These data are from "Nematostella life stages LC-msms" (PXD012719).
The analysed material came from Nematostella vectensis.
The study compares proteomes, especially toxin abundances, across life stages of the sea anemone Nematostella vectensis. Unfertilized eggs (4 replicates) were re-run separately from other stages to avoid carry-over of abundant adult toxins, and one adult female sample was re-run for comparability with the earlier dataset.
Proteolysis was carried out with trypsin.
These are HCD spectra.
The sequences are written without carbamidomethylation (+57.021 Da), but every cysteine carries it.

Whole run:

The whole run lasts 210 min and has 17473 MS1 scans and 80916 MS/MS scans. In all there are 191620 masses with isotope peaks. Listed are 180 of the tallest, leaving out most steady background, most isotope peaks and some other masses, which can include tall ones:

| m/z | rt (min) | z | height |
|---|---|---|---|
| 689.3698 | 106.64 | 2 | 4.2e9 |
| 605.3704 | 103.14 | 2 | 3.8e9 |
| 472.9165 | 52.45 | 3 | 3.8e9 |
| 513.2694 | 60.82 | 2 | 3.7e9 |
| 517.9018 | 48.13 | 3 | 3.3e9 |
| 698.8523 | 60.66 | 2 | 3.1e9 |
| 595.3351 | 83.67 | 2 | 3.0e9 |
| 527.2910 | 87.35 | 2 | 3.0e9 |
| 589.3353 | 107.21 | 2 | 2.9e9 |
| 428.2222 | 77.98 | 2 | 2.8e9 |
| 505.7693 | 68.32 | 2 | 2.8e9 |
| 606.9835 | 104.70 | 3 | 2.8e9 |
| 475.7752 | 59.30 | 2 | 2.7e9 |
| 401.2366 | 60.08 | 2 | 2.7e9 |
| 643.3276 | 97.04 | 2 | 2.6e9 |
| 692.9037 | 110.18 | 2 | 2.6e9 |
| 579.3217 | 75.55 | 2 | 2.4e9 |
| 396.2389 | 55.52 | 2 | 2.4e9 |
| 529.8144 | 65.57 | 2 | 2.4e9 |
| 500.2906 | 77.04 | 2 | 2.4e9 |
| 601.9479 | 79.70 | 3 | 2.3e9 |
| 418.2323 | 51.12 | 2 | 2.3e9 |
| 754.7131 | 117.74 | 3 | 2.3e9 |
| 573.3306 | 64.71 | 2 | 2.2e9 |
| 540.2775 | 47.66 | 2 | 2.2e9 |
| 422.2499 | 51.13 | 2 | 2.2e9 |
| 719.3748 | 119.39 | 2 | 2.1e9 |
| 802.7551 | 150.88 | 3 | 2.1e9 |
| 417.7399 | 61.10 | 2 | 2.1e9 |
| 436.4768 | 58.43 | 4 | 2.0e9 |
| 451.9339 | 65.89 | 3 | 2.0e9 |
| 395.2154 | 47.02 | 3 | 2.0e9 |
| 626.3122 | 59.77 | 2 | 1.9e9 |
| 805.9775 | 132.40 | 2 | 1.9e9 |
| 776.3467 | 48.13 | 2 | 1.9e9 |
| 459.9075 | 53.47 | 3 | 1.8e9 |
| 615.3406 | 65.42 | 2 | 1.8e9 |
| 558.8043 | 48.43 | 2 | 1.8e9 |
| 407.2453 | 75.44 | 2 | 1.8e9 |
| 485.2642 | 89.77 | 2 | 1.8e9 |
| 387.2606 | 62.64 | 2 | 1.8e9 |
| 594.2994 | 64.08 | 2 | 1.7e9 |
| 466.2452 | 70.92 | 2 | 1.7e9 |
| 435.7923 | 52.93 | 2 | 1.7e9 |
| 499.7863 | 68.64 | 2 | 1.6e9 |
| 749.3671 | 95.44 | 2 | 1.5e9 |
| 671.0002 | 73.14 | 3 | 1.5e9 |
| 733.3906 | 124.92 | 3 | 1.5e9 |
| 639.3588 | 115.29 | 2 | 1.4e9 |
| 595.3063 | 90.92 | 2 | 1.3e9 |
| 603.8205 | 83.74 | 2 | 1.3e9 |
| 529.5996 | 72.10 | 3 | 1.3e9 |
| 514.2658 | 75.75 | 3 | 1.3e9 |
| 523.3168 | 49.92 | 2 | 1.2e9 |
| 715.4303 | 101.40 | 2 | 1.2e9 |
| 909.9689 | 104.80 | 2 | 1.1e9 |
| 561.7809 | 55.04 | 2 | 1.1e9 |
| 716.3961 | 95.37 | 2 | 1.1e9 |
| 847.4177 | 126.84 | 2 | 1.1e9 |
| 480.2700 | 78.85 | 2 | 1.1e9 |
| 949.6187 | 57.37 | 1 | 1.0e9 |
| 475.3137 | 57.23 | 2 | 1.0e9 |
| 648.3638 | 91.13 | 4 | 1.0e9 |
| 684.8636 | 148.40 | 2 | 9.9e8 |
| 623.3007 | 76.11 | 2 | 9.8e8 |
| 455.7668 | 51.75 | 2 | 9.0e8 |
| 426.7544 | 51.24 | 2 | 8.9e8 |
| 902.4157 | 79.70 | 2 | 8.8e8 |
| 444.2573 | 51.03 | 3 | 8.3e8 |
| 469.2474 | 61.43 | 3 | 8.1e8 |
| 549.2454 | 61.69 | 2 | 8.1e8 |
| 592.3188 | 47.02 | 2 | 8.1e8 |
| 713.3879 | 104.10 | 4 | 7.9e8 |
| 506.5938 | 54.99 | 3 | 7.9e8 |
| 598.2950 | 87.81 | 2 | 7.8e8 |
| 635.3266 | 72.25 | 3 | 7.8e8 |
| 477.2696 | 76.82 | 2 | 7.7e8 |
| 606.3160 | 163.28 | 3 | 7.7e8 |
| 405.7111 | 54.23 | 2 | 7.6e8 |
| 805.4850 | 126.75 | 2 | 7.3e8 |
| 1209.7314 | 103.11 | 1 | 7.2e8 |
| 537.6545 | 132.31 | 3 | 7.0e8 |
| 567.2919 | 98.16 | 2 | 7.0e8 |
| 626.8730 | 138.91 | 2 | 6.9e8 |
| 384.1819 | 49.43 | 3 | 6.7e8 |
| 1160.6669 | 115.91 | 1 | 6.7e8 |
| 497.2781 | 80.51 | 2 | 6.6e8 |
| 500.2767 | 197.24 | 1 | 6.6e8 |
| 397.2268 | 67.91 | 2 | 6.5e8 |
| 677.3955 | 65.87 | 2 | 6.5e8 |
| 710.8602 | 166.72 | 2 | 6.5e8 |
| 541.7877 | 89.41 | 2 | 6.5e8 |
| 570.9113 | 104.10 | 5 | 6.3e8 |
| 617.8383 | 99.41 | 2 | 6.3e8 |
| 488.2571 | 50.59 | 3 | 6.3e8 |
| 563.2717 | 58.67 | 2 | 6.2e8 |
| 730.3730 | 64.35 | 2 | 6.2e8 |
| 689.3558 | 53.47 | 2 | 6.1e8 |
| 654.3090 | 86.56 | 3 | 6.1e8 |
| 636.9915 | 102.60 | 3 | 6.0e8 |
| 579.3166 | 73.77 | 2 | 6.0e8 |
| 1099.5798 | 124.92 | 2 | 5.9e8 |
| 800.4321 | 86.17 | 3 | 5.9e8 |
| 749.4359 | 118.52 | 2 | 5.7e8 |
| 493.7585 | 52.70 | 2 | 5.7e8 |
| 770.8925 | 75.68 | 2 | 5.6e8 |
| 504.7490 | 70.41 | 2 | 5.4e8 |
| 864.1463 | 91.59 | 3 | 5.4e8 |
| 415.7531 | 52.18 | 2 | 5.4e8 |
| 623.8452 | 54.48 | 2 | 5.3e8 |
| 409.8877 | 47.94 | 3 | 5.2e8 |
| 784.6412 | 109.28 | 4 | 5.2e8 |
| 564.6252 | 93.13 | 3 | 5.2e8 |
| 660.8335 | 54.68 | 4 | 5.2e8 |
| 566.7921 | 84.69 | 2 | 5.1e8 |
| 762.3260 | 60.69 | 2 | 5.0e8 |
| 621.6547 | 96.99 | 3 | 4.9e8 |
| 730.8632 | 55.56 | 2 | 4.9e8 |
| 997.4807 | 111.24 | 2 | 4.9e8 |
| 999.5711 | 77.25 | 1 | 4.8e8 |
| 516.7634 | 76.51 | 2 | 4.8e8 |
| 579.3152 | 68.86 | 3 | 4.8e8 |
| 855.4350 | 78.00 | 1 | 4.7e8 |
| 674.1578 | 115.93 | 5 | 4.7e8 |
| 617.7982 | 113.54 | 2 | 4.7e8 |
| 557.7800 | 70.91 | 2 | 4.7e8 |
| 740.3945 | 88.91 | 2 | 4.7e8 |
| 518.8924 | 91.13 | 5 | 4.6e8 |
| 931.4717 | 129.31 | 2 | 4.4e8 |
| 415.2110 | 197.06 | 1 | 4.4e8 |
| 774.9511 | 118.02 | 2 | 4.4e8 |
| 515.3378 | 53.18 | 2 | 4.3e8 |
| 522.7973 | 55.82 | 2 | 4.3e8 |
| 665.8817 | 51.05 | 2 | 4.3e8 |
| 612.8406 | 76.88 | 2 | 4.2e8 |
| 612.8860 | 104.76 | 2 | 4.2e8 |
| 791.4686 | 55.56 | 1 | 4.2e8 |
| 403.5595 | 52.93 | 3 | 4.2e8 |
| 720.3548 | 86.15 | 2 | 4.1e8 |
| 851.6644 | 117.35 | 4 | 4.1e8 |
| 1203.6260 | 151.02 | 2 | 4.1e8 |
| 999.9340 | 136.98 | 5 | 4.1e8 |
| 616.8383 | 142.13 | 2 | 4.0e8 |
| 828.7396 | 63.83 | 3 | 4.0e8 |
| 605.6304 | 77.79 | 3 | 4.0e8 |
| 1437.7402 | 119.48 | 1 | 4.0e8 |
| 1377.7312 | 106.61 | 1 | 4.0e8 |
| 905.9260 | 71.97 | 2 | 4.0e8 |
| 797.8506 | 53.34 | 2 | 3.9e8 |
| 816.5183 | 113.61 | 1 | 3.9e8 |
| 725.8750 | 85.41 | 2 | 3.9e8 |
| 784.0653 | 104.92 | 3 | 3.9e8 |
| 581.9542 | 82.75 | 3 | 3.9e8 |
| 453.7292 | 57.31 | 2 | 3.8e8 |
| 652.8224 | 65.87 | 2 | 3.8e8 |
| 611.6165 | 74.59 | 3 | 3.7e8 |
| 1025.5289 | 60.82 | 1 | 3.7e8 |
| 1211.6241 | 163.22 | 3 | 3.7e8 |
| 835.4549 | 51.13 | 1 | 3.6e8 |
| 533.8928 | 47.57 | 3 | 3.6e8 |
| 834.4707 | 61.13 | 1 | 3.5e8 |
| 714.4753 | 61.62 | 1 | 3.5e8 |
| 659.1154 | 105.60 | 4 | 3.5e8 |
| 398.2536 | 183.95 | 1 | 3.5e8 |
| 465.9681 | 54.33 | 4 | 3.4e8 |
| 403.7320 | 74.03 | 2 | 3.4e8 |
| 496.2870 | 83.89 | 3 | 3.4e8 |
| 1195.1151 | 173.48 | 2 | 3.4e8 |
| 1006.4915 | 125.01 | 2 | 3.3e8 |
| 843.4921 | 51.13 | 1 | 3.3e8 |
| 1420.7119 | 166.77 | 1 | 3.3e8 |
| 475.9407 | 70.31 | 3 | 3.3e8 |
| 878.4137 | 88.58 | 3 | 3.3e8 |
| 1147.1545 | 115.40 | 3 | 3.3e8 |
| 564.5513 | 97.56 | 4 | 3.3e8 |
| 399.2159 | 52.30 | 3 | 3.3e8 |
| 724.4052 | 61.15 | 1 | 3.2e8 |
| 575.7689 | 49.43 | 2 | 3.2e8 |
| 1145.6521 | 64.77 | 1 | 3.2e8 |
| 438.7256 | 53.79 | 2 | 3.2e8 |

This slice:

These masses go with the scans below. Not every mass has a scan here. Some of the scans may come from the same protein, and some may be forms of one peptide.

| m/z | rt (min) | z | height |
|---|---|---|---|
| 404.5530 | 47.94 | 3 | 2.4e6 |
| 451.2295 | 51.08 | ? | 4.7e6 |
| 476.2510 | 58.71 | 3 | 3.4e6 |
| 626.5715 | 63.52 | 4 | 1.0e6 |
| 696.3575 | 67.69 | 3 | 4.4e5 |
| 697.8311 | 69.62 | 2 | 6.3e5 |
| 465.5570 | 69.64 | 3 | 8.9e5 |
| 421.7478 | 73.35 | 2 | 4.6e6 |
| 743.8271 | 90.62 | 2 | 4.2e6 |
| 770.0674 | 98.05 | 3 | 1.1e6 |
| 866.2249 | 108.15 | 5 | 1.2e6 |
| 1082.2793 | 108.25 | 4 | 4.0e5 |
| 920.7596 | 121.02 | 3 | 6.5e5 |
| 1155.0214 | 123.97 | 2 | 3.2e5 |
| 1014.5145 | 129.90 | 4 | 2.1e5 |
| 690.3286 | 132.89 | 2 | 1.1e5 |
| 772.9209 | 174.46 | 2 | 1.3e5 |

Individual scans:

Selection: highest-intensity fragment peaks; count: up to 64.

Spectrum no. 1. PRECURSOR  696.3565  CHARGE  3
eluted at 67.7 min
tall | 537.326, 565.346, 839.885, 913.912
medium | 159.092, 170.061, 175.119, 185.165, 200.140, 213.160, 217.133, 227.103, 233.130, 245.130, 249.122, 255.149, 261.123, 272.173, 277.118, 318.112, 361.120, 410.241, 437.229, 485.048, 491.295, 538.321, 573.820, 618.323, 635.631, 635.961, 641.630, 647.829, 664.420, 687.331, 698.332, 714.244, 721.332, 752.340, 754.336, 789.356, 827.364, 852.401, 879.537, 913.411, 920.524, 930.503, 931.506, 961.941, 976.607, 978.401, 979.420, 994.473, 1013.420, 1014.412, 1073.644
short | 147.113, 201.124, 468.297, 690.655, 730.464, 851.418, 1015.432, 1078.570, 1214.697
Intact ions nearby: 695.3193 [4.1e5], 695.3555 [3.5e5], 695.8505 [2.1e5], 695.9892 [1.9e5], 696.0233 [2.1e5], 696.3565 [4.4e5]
Matched peaks:
  175.119 y1 +R
  272.173 y2 +P
  468.297 y4 +PV
  565.346 y5 +P
  664.420 y6 +V
  879.537 y8 +SK
  976.607 y9 +P
  1073.644 y10 +P
  537.326 y10++
  437.229 b3 +WLH
  1013.420 b8
  255.149 y2-NH3
  410.241 PPSK internal
  159.092 imm. W
Hits:
  WLHNMTDDPPSKVPPVPR picked at isotope +1, 98%
From: NADH dehydrogenase [ubiquinone] 1 alpha subcomplex subunit 12 (NEMVEDRAFT_v1g181597, A7RT53)

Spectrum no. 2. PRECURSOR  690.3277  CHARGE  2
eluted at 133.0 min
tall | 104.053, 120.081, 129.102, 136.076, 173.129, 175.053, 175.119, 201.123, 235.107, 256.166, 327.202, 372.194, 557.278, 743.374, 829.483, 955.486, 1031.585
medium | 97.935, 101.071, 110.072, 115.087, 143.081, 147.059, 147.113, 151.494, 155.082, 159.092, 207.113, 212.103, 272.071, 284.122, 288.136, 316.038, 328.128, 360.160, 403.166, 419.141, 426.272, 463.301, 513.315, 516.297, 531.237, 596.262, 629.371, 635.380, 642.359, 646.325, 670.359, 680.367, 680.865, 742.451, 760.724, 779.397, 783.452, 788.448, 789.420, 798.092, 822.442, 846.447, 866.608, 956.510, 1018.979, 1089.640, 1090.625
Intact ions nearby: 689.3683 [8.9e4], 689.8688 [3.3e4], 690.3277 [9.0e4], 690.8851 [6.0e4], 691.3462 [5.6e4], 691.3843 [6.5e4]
Matched peaks: no assignments
Hits: none found

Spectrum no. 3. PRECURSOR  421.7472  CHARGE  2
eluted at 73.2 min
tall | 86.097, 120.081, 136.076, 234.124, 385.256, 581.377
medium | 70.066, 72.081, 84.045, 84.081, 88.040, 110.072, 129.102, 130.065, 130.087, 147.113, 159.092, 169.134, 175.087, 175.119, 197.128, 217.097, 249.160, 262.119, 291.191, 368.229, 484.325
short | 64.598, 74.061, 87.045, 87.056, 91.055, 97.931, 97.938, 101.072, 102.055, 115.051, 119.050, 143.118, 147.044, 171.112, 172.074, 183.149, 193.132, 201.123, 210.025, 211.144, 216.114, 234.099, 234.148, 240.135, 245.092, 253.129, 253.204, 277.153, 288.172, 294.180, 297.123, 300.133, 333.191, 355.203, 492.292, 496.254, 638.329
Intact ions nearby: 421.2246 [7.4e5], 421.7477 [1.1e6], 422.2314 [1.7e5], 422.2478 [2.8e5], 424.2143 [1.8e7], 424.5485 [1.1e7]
Matched peaks:
  175.119 y1 +R
  385.256 y3 +PL
  484.325 y4 +V
  581.377 y5 +P
  291.191 y5++
  262.119 b2 +NF
  368.229 y3-NH3
  245.092 b2-NH3
  87.056 a1
  234.124 a2
  169.134 PV-CO internal
  183.149 PL-CO internal
  197.128 PV internal
  211.144 PL internal
  294.180 PVP internal
  70.066 imm. P
  72.081 imm. V
  86.097 imm. L/I
  120.081 imm. F
Hits:
  NFPVPLR, 95%
From: FZ domain-containing protein (NEMVEDRAFT_v1g243916, A7SA89)

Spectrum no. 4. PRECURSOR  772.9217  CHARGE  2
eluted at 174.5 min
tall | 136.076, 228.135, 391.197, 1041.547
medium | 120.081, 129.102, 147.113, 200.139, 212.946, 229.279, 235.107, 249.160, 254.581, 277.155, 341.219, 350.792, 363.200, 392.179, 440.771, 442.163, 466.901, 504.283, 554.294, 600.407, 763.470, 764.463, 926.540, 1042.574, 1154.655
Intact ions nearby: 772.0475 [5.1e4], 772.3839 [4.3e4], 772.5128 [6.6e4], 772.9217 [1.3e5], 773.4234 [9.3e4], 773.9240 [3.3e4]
Matched peaks:
  147.113 y1 +K
  600.407 y5
  763.470 y6 +Y
  926.540 y7 +Y
  1041.547 y8 +D
  1154.655 y9 +L
  228.135 b2 +[Carbamyl]-AL
  391.197 b3 +Y
  504.283 b4 +L
  129.102 y1-H2O
  200.139 a2
  363.200 a3
  249.160 LY-CO internal
  277.155 LY internal
  341.219 LNL internal
  392.179 YLD internal
  442.163 DYY internal
  136.076 imm. Y
Hits:
  [Carbamyl]-ALYLDYYLNLLK, 85%
From: FZ domain-containing protein (NEMVEDRAFT_v1g243916, A7SA89)

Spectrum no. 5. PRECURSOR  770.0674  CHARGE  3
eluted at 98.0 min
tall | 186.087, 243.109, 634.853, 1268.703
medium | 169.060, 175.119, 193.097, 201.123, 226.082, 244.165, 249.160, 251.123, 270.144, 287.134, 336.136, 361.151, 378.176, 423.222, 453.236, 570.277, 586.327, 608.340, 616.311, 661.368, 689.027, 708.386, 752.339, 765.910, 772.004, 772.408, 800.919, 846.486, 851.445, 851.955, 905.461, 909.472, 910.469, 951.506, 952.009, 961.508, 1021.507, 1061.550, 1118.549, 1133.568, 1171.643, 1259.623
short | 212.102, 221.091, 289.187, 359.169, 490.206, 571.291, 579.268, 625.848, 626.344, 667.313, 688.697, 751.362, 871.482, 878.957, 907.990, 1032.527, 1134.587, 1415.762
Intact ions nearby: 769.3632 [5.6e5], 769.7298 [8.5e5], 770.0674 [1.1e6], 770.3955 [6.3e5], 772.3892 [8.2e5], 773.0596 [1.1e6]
Matched peaks:
  289.187 y3 +AAK
  661.368 y6 +PFQ
  846.486 y8 +GK
  961.508 y9 +D
  1171.643 y11 +PI
  586.327 y11++
  1268.703 y12 +P
  634.853 y12++
  1415.762 y13 +F
  708.386 y13++
  800.919 y15++ +AN
  851.445 y16++ +T
  907.990 y17++ +L
  951.506 y18++ +S
  689.027 y19+++ +Y
  1061.550 y20++ +G
  186.087 b2 +NA
  243.109 b3 +G
  201.123 y2-NH3
  625.848 y12-H2O++
  626.344 y12-NH3++
  169.060 b2-NH3
  226.082 b3-NH3
  193.097 GY-CO internal
  221.091 GY internal
  287.134 TAN internal
  359.169 NFP internal
  423.222 PPID internal
  608.340 PPIDGK internal
  851.955 y16++ M+1
  952.009 y18++ M+1
Hits:
  NAGYSLTANFPPIDGKPFQAAK picked at isotope +1, 99%
From: FZ domain-containing protein (NEMVEDRAFT_v1g243916, A7SA89)

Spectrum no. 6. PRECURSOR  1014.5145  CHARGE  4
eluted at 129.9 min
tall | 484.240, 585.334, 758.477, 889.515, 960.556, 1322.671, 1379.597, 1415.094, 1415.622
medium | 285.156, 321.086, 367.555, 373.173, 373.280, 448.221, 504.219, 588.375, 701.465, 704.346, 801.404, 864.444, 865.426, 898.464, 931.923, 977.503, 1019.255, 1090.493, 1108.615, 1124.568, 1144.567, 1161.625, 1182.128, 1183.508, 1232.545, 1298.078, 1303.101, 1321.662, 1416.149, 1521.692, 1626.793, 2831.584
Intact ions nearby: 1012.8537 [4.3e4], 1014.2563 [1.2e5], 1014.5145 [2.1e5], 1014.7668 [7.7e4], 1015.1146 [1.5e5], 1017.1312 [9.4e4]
Matched peaks:
  373.280 y3 +ILK
  588.375 y5 +SQ
  701.465 y6 +L
  758.477 y7 +G
  889.515 y8 +M
  960.556 y9 +A
  1161.625 y11 +NS
  1321.662 y12 +C
  1303.101 y23++
  1626.793 y29++
  585.334 b6
  801.404 b8 +TD
  898.464 b9 +P
  1108.615 b11 +PI
  977.503 b10-H2O
  448.221 DKFG internal
  484.240 PAVTD internal
  1322.671 y12 M+1
Hits:
  VAFPAVTDPPILVQSTQNDKFGDYQCNSAMGLSQILK picked at isotope +2, 90%
From: Arginine--tRNA ligase, cytoplasmic (NEMVEDRAFT_v1g229489, A7S644)

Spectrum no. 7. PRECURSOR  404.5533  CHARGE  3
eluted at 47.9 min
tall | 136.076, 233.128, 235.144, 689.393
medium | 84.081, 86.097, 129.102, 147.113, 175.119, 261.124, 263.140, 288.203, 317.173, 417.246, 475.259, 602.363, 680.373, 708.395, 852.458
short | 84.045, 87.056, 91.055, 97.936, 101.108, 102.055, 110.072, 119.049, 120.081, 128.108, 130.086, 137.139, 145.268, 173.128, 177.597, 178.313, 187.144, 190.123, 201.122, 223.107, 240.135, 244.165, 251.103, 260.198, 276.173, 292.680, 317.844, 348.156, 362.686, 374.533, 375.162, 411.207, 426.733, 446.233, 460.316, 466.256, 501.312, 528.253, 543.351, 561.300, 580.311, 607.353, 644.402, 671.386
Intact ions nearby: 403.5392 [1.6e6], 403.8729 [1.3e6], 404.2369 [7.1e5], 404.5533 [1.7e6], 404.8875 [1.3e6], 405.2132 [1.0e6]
Matched peaks:
  147.113 y1 +K
  244.165 y2 +P
  501.312 y4 +TR
  602.363 y5 +T
  689.393 y6 +S
  852.458 y7 +Y
  426.733 y7++
  475.259 y8++ +P
  317.173 y8+++
  263.140 b2 +YV
  129.102 y1-H2O
  130.086 y1-NH3
  292.680 y5-H2O++
  671.386 y6-H2O
  466.256 y8-H2O++
  235.144 a2
  223.107 YS-CO internal
  233.128 PY-CO internal
  251.103 YS internal
  261.124 PY internal
  348.156 PYS internal
  446.233 STTR internal
  84.081 imm. K-NH3
  101.108 imm. K
  136.076 imm. Y
Hits:
  YVPYSTTRPK, 99%
From: NADH dehydrogenase [ubiquinone] 1 alpha subcomplex subunit 12 (NEMVEDRAFT_v1g181597, A7RT53)

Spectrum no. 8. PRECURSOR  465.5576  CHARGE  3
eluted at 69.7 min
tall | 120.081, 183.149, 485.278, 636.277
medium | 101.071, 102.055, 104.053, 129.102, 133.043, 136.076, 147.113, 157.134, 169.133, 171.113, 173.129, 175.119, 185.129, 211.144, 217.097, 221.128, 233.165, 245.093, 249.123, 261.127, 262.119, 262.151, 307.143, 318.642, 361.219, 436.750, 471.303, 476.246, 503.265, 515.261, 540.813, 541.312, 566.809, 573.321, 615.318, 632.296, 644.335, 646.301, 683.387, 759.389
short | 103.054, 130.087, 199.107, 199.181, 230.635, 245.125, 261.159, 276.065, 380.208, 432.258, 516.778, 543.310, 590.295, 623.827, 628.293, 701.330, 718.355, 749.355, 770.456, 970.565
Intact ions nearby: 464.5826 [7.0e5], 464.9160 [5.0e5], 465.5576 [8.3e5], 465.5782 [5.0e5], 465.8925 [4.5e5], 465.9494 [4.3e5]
Matched peaks:
  175.119 y1 +R
  262.151 y2 +S
  361.219 y3 +V
  476.246 y4 +D
  636.277 y5 +C
  318.642 y5++
  749.355 y6 +I
  515.261 b4
  646.301 b5 +M
  759.389 b6 +I
  245.125 y2-NH3
  628.293 b5-H2O
  102.055 imm. E
  104.053 imm. M
  133.043 imm. C(cam)
Hits:
  KAWEMICDVSR, 99%
From: Arginine--tRNA ligase, cytoplasmic (NEMVEDRAFT_v1g229489, A7S644)

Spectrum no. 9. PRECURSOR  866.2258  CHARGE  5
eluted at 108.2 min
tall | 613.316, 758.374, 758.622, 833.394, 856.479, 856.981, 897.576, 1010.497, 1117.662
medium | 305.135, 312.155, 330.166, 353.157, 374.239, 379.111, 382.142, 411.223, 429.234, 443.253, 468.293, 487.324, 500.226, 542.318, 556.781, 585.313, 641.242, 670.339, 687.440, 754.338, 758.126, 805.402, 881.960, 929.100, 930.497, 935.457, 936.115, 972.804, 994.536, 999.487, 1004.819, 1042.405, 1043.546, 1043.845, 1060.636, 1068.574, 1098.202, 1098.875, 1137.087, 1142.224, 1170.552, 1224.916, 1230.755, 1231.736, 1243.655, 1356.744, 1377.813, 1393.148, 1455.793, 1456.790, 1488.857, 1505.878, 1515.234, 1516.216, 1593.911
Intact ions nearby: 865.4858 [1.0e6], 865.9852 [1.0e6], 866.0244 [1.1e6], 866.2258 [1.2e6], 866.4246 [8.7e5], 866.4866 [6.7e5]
Matched peaks:
  881.960 y14++
  994.536 y16++ +PK
  935.457 y22+++
  1515.234 y24++ +PQ
  1010.497 y24+++
  1170.552 y28+++
  330.166 b3 +LSE
  443.253 b4 +L
  542.318 b5 +V
  312.155 b3-H2O
  379.111 CSM internal
  382.142 SMY internal
  429.234 SELV internal
Hits:
  LSELVLCSMYVPQCQDEHFPKPVLPCRPVCYQFVK picked at isotope +3, 60%
From: FZ domain-containing protein (NEMVEDRAFT_v1g243916, A7SA89), if the peptide is right

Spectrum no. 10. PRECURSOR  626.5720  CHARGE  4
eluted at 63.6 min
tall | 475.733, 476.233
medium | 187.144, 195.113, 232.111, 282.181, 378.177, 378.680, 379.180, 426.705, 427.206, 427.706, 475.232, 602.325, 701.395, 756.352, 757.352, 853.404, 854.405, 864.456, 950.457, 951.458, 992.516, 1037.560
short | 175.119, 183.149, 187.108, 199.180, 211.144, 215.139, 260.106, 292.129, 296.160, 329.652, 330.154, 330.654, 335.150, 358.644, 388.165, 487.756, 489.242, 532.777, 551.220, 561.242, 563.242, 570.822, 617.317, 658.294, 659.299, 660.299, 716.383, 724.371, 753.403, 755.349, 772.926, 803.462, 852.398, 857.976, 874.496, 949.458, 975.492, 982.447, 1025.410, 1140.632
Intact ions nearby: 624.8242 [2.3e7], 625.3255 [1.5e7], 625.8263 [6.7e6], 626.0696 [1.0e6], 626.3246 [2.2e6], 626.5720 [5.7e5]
Matched peaks:
  1140.632 y10
  570.822 y10++
  716.383 y12++ +YQ
  772.926 y13++ +I
  857.976 y15++ +GL
Hits:
  QAGACNNAGLIYQSGIEQTHIKK picked at isotope +2, 60%
From: Beta-lactamase (NEMVEDRAFT_v1g246955, A7SRL2), if the peptide is right

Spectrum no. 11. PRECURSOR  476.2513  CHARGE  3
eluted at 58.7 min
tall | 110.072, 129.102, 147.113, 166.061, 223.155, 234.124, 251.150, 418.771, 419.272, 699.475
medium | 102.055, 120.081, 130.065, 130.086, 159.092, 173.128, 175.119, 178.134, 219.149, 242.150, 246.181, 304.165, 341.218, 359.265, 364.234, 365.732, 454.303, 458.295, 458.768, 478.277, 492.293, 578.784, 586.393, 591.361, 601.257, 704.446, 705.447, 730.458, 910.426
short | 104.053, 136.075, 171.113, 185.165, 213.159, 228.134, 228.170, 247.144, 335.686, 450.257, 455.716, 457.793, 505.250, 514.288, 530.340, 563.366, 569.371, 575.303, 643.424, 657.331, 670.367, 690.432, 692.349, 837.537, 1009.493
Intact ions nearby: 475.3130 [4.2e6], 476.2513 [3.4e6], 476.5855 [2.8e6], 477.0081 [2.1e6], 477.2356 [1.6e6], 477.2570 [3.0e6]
Matched peaks:
  147.113 y1 +K
  910.426 y8
  455.716 y8++
  1009.493 y9 +V
  505.250 y9++
  578.784 y10++ +F
  171.113 b2 +IG
  129.102 y1-H2O
  130.086 y1-NH3
  102.055 imm. E
  120.081 imm. F
  136.075 imm. Y
Hits:
  IGVFVGEDKYGNK picked at isotope +1, 75%
From: NADH dehydrogenase [ubiquinone] 1 alpha subcomplex subunit 12 (NEMVEDRAFT_v1g181597, A7RT53), if the peptide is right

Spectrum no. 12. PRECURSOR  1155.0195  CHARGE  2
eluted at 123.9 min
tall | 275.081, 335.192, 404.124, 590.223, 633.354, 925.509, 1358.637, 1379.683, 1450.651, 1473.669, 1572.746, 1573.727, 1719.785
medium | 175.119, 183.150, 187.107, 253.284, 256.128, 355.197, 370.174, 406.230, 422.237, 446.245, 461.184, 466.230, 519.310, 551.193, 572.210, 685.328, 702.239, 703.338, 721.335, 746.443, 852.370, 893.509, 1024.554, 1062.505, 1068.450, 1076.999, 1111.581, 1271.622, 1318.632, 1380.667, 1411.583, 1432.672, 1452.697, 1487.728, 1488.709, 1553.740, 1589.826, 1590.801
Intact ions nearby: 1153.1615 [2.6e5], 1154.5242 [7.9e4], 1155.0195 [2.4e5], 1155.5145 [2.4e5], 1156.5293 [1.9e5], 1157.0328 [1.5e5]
Matched peaks:
  335.192 y3 +STK
  406.230 y4 +A
  519.310 y5 +L
  633.354 y6 +N
  746.443 y7 +L
  893.509 y8 +F
  1024.554 y9 +M
  1111.581 y10 +S
  1271.622 y11 +C
  1358.637 y12 +S
  1473.669 y13 +D
  1572.746 y14 +V
  1719.785 y15 +F
  187.107 b2 +SV
  461.184 b4 +CN
  590.223 b5 +E
  572.210 b5-H2O
  275.081 CN internal
  404.124 CNE internal
  551.193 CNEF internal
Hits:
  SVCNEFVDSCSMFLNLASTK, 99%
From: FZ domain-containing protein (NEMVEDRAFT_v1g243916, A7SA89)

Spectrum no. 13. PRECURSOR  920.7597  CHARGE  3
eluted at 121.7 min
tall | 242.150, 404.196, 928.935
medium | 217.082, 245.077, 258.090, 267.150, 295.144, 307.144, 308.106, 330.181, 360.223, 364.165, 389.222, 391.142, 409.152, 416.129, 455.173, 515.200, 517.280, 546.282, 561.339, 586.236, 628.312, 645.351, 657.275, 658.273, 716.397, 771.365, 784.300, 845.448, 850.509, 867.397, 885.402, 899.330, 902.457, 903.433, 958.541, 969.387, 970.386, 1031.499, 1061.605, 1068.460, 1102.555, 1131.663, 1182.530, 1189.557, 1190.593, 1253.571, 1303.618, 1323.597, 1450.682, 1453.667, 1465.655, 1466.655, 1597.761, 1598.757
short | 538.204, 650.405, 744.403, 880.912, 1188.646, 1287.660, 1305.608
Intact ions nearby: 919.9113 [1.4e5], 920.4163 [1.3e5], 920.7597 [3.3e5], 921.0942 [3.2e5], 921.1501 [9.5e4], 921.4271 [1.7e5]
Matched peaks:
  307.144 y2 +CK
  404.196 y3 +P
  517.280 y4 +L
  744.403 y6 +VQ
  845.448 y7 +T
  958.541 y8 +L
  928.935 y16++
  295.144 b2 +FF
  455.173 b3 +C
  628.312 y5-NH3
  885.402 b7-H2O
  267.150 a2
  391.142 CFT-H2O internal
  409.152 CFT internal
Hits:
  FFCFTSLPPCNSNNDLTVQLPCK picked at isotope +1, 90%
From: FZ domain-containing protein (NEMVEDRAFT_v1g243916, A7SA89)

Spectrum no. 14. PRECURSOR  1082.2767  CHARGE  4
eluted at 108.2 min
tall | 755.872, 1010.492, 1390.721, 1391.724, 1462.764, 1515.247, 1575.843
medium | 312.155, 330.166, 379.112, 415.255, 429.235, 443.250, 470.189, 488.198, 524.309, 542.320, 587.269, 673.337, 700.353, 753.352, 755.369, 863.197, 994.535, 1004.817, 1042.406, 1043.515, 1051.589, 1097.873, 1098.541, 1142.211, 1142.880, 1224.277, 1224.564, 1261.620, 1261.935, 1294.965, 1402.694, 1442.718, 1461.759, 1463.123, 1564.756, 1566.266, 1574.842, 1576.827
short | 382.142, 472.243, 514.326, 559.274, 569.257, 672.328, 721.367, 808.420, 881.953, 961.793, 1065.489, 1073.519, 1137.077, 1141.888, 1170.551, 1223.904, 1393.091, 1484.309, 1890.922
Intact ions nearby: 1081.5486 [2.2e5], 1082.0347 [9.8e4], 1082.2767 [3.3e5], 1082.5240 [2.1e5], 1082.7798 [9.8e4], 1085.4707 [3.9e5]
Matched peaks:
  472.243 y7++
  881.953 y14++
  994.535 y16++ +PK
  1402.694 y22++
  1515.247 y24++ +PQ
  1010.492 y24+++
  1097.873 y26+++ +YV
  1170.551 y28+++ +SM
  1223.904 y29+++ +C
  1261.620 y30+++ +L
  330.166 b3 +LSE
  443.250 b4 +L
  542.320 b5 +V
  1564.756 b26++
  1043.515 b26+++
  312.155 b3-H2O
  524.309 b5-H2O
  415.255 a4
  514.326 a5
  379.112 CSM internal
  382.142 SMY internal
  429.235 SELV internal
Hits:
  LSELVLCSMYVPQCQDEHFPKPVLPCRPVCYQFVK picked at isotope +2, 90%
From: FZ domain-containing protein (NEMVEDRAFT_v1g243916, A7SA89)

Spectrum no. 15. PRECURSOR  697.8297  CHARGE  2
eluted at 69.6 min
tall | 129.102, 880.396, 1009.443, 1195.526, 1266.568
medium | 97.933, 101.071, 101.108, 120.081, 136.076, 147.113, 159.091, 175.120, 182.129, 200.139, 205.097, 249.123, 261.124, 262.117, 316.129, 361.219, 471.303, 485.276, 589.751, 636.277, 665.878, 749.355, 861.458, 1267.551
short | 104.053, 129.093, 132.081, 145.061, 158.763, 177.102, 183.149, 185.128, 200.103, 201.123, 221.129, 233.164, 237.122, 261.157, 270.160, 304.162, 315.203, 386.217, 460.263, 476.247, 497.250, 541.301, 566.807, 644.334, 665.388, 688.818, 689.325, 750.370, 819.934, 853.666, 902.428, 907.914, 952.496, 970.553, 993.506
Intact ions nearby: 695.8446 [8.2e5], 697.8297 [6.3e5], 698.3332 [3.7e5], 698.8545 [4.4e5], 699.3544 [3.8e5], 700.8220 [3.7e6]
Same neutral mass as scan 8, at another charge and at about the same time. Recurring here: scan 8's y1, y3, y4, y5 and y6.
Matched peaks:
  175.120 y1 +R
  361.219 y3 +VS
  476.247 y4 +D
  636.277 y5 +C
  749.355 y6 +I
  880.396 y7 +M
  1009.443 y8 +E
  1195.526 y9 +W
  1266.568 y10 +A
  200.139 b2 +KA
  386.217 b3 +W
  589.751 y9-NH3++
  182.129 b2-H2O
  497.250 b4-H2O
  101.108 a1
  688.818 p-H2O++
  689.325 p-NH3++
  316.129 WE internal
  104.053 imm. M
  159.091 imm. W
Hits:
  KAWEMICDVSR, 99%
From: Arginine--tRNA ligase, cytoplasmic (NEMVEDRAFT_v1g229489, A7S644)

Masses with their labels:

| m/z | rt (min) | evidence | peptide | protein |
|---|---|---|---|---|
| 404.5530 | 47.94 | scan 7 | YVPYSTTRPK | NADH dehydrogenase [ubiquinone] 1 alpha subcomplex subunit 12 (A7RT53) |
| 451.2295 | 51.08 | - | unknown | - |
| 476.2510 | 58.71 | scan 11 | IGVFVGEDKYGNK picked at isotope +1 (uncertain) | NADH dehydrogenase [ubiquinone] 1 alpha subcomplex subunit 12 (A7RT53), if the peptide is right |
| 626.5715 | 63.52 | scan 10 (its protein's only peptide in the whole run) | QAGACNNAGLIYQSGIEQTHIKK picked at isotope +2 (uncertain) | Beta-lactamase (A7SRL2), if the peptide is right (rests on one peptide) |
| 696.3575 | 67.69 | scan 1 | WLHNMTDDPPSKVPPVPR picked at isotope +1 | NADH dehydrogenase [ubiquinone] 1 alpha subcomplex subunit 12 (A7RT53) |
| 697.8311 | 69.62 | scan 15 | KAWEMICDVSR | Arginine--tRNA ligase, cytoplasmic (A7S644) |
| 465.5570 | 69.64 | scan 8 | KAWEMICDVSR | Arginine--tRNA ligase, cytoplasmic (A7S644) |
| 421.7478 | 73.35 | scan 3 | NFPVPLR | FZ domain-containing protein (A7SA89) |
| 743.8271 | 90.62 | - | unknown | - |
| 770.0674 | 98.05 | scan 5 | NAGYSLTANFPPIDGKPFQAAK picked at isotope +1 | FZ domain-containing protein (A7SA89) |
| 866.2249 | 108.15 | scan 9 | LSELVLCSMYVPQCQDEHFPKPVLPCRPVCYQFVK picked at isotope +3 (uncertain) | FZ domain-containing protein (A7SA89), if the peptide is right |
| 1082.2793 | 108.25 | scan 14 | LSELVLCSMYVPQCQDEHFPKPVLPCRPVCYQFVK picked at isotope +2 | FZ domain-containing protein (A7SA89) |
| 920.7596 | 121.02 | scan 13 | FFCFTSLPPCNSNNDLTVQLPCK picked at isotope +1 | FZ domain-containing protein (A7SA89) |
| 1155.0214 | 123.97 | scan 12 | SVCNEFVDSCSMFLNLASTK | FZ domain-containing protein (A7SA89) |
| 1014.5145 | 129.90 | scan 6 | VAFPAVTDPPILVQSTQNDKFGDYQCNSAMGLSQILK picked at isotope +2 | Arginine--tRNA ligase, cytoplasmic (A7S644) |
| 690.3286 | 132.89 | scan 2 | unknown | - |
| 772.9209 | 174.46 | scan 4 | [Carbamyl]-ALYLDYYLNLLK | FZ domain-containing protein (A7SA89) |

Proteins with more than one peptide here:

- Scans 1 and 7: 2 peptides of NADH dehydrogenase [ubiquinone] 1 alpha subcomplex subunit 12 (NEMVEDRAFT_v1g181597, A7RT53). These scans cover residues 81-98 and 115-124 of its 134 residues. Scan 11 may belong here too.
- Scans 3, 4, 5, 12, 13 and 14: 6 peptides of FZ domain-containing protein (NEMVEDRAFT_v1g243916, A7SA89). These scans cover residues 37-58, 101-120, 345-356, 360-394, 492-514 and 556-562 of its 1276 residues. Scan 9 may belong here too.
- Scans 6, 8 and 15: 2 peptides of Arginine--tRNA ligase, cytoplasmic (NEMVEDRAFT_v1g229489, A7S644). These scans cover residues 18-54 and 234-244 of its 588 residues.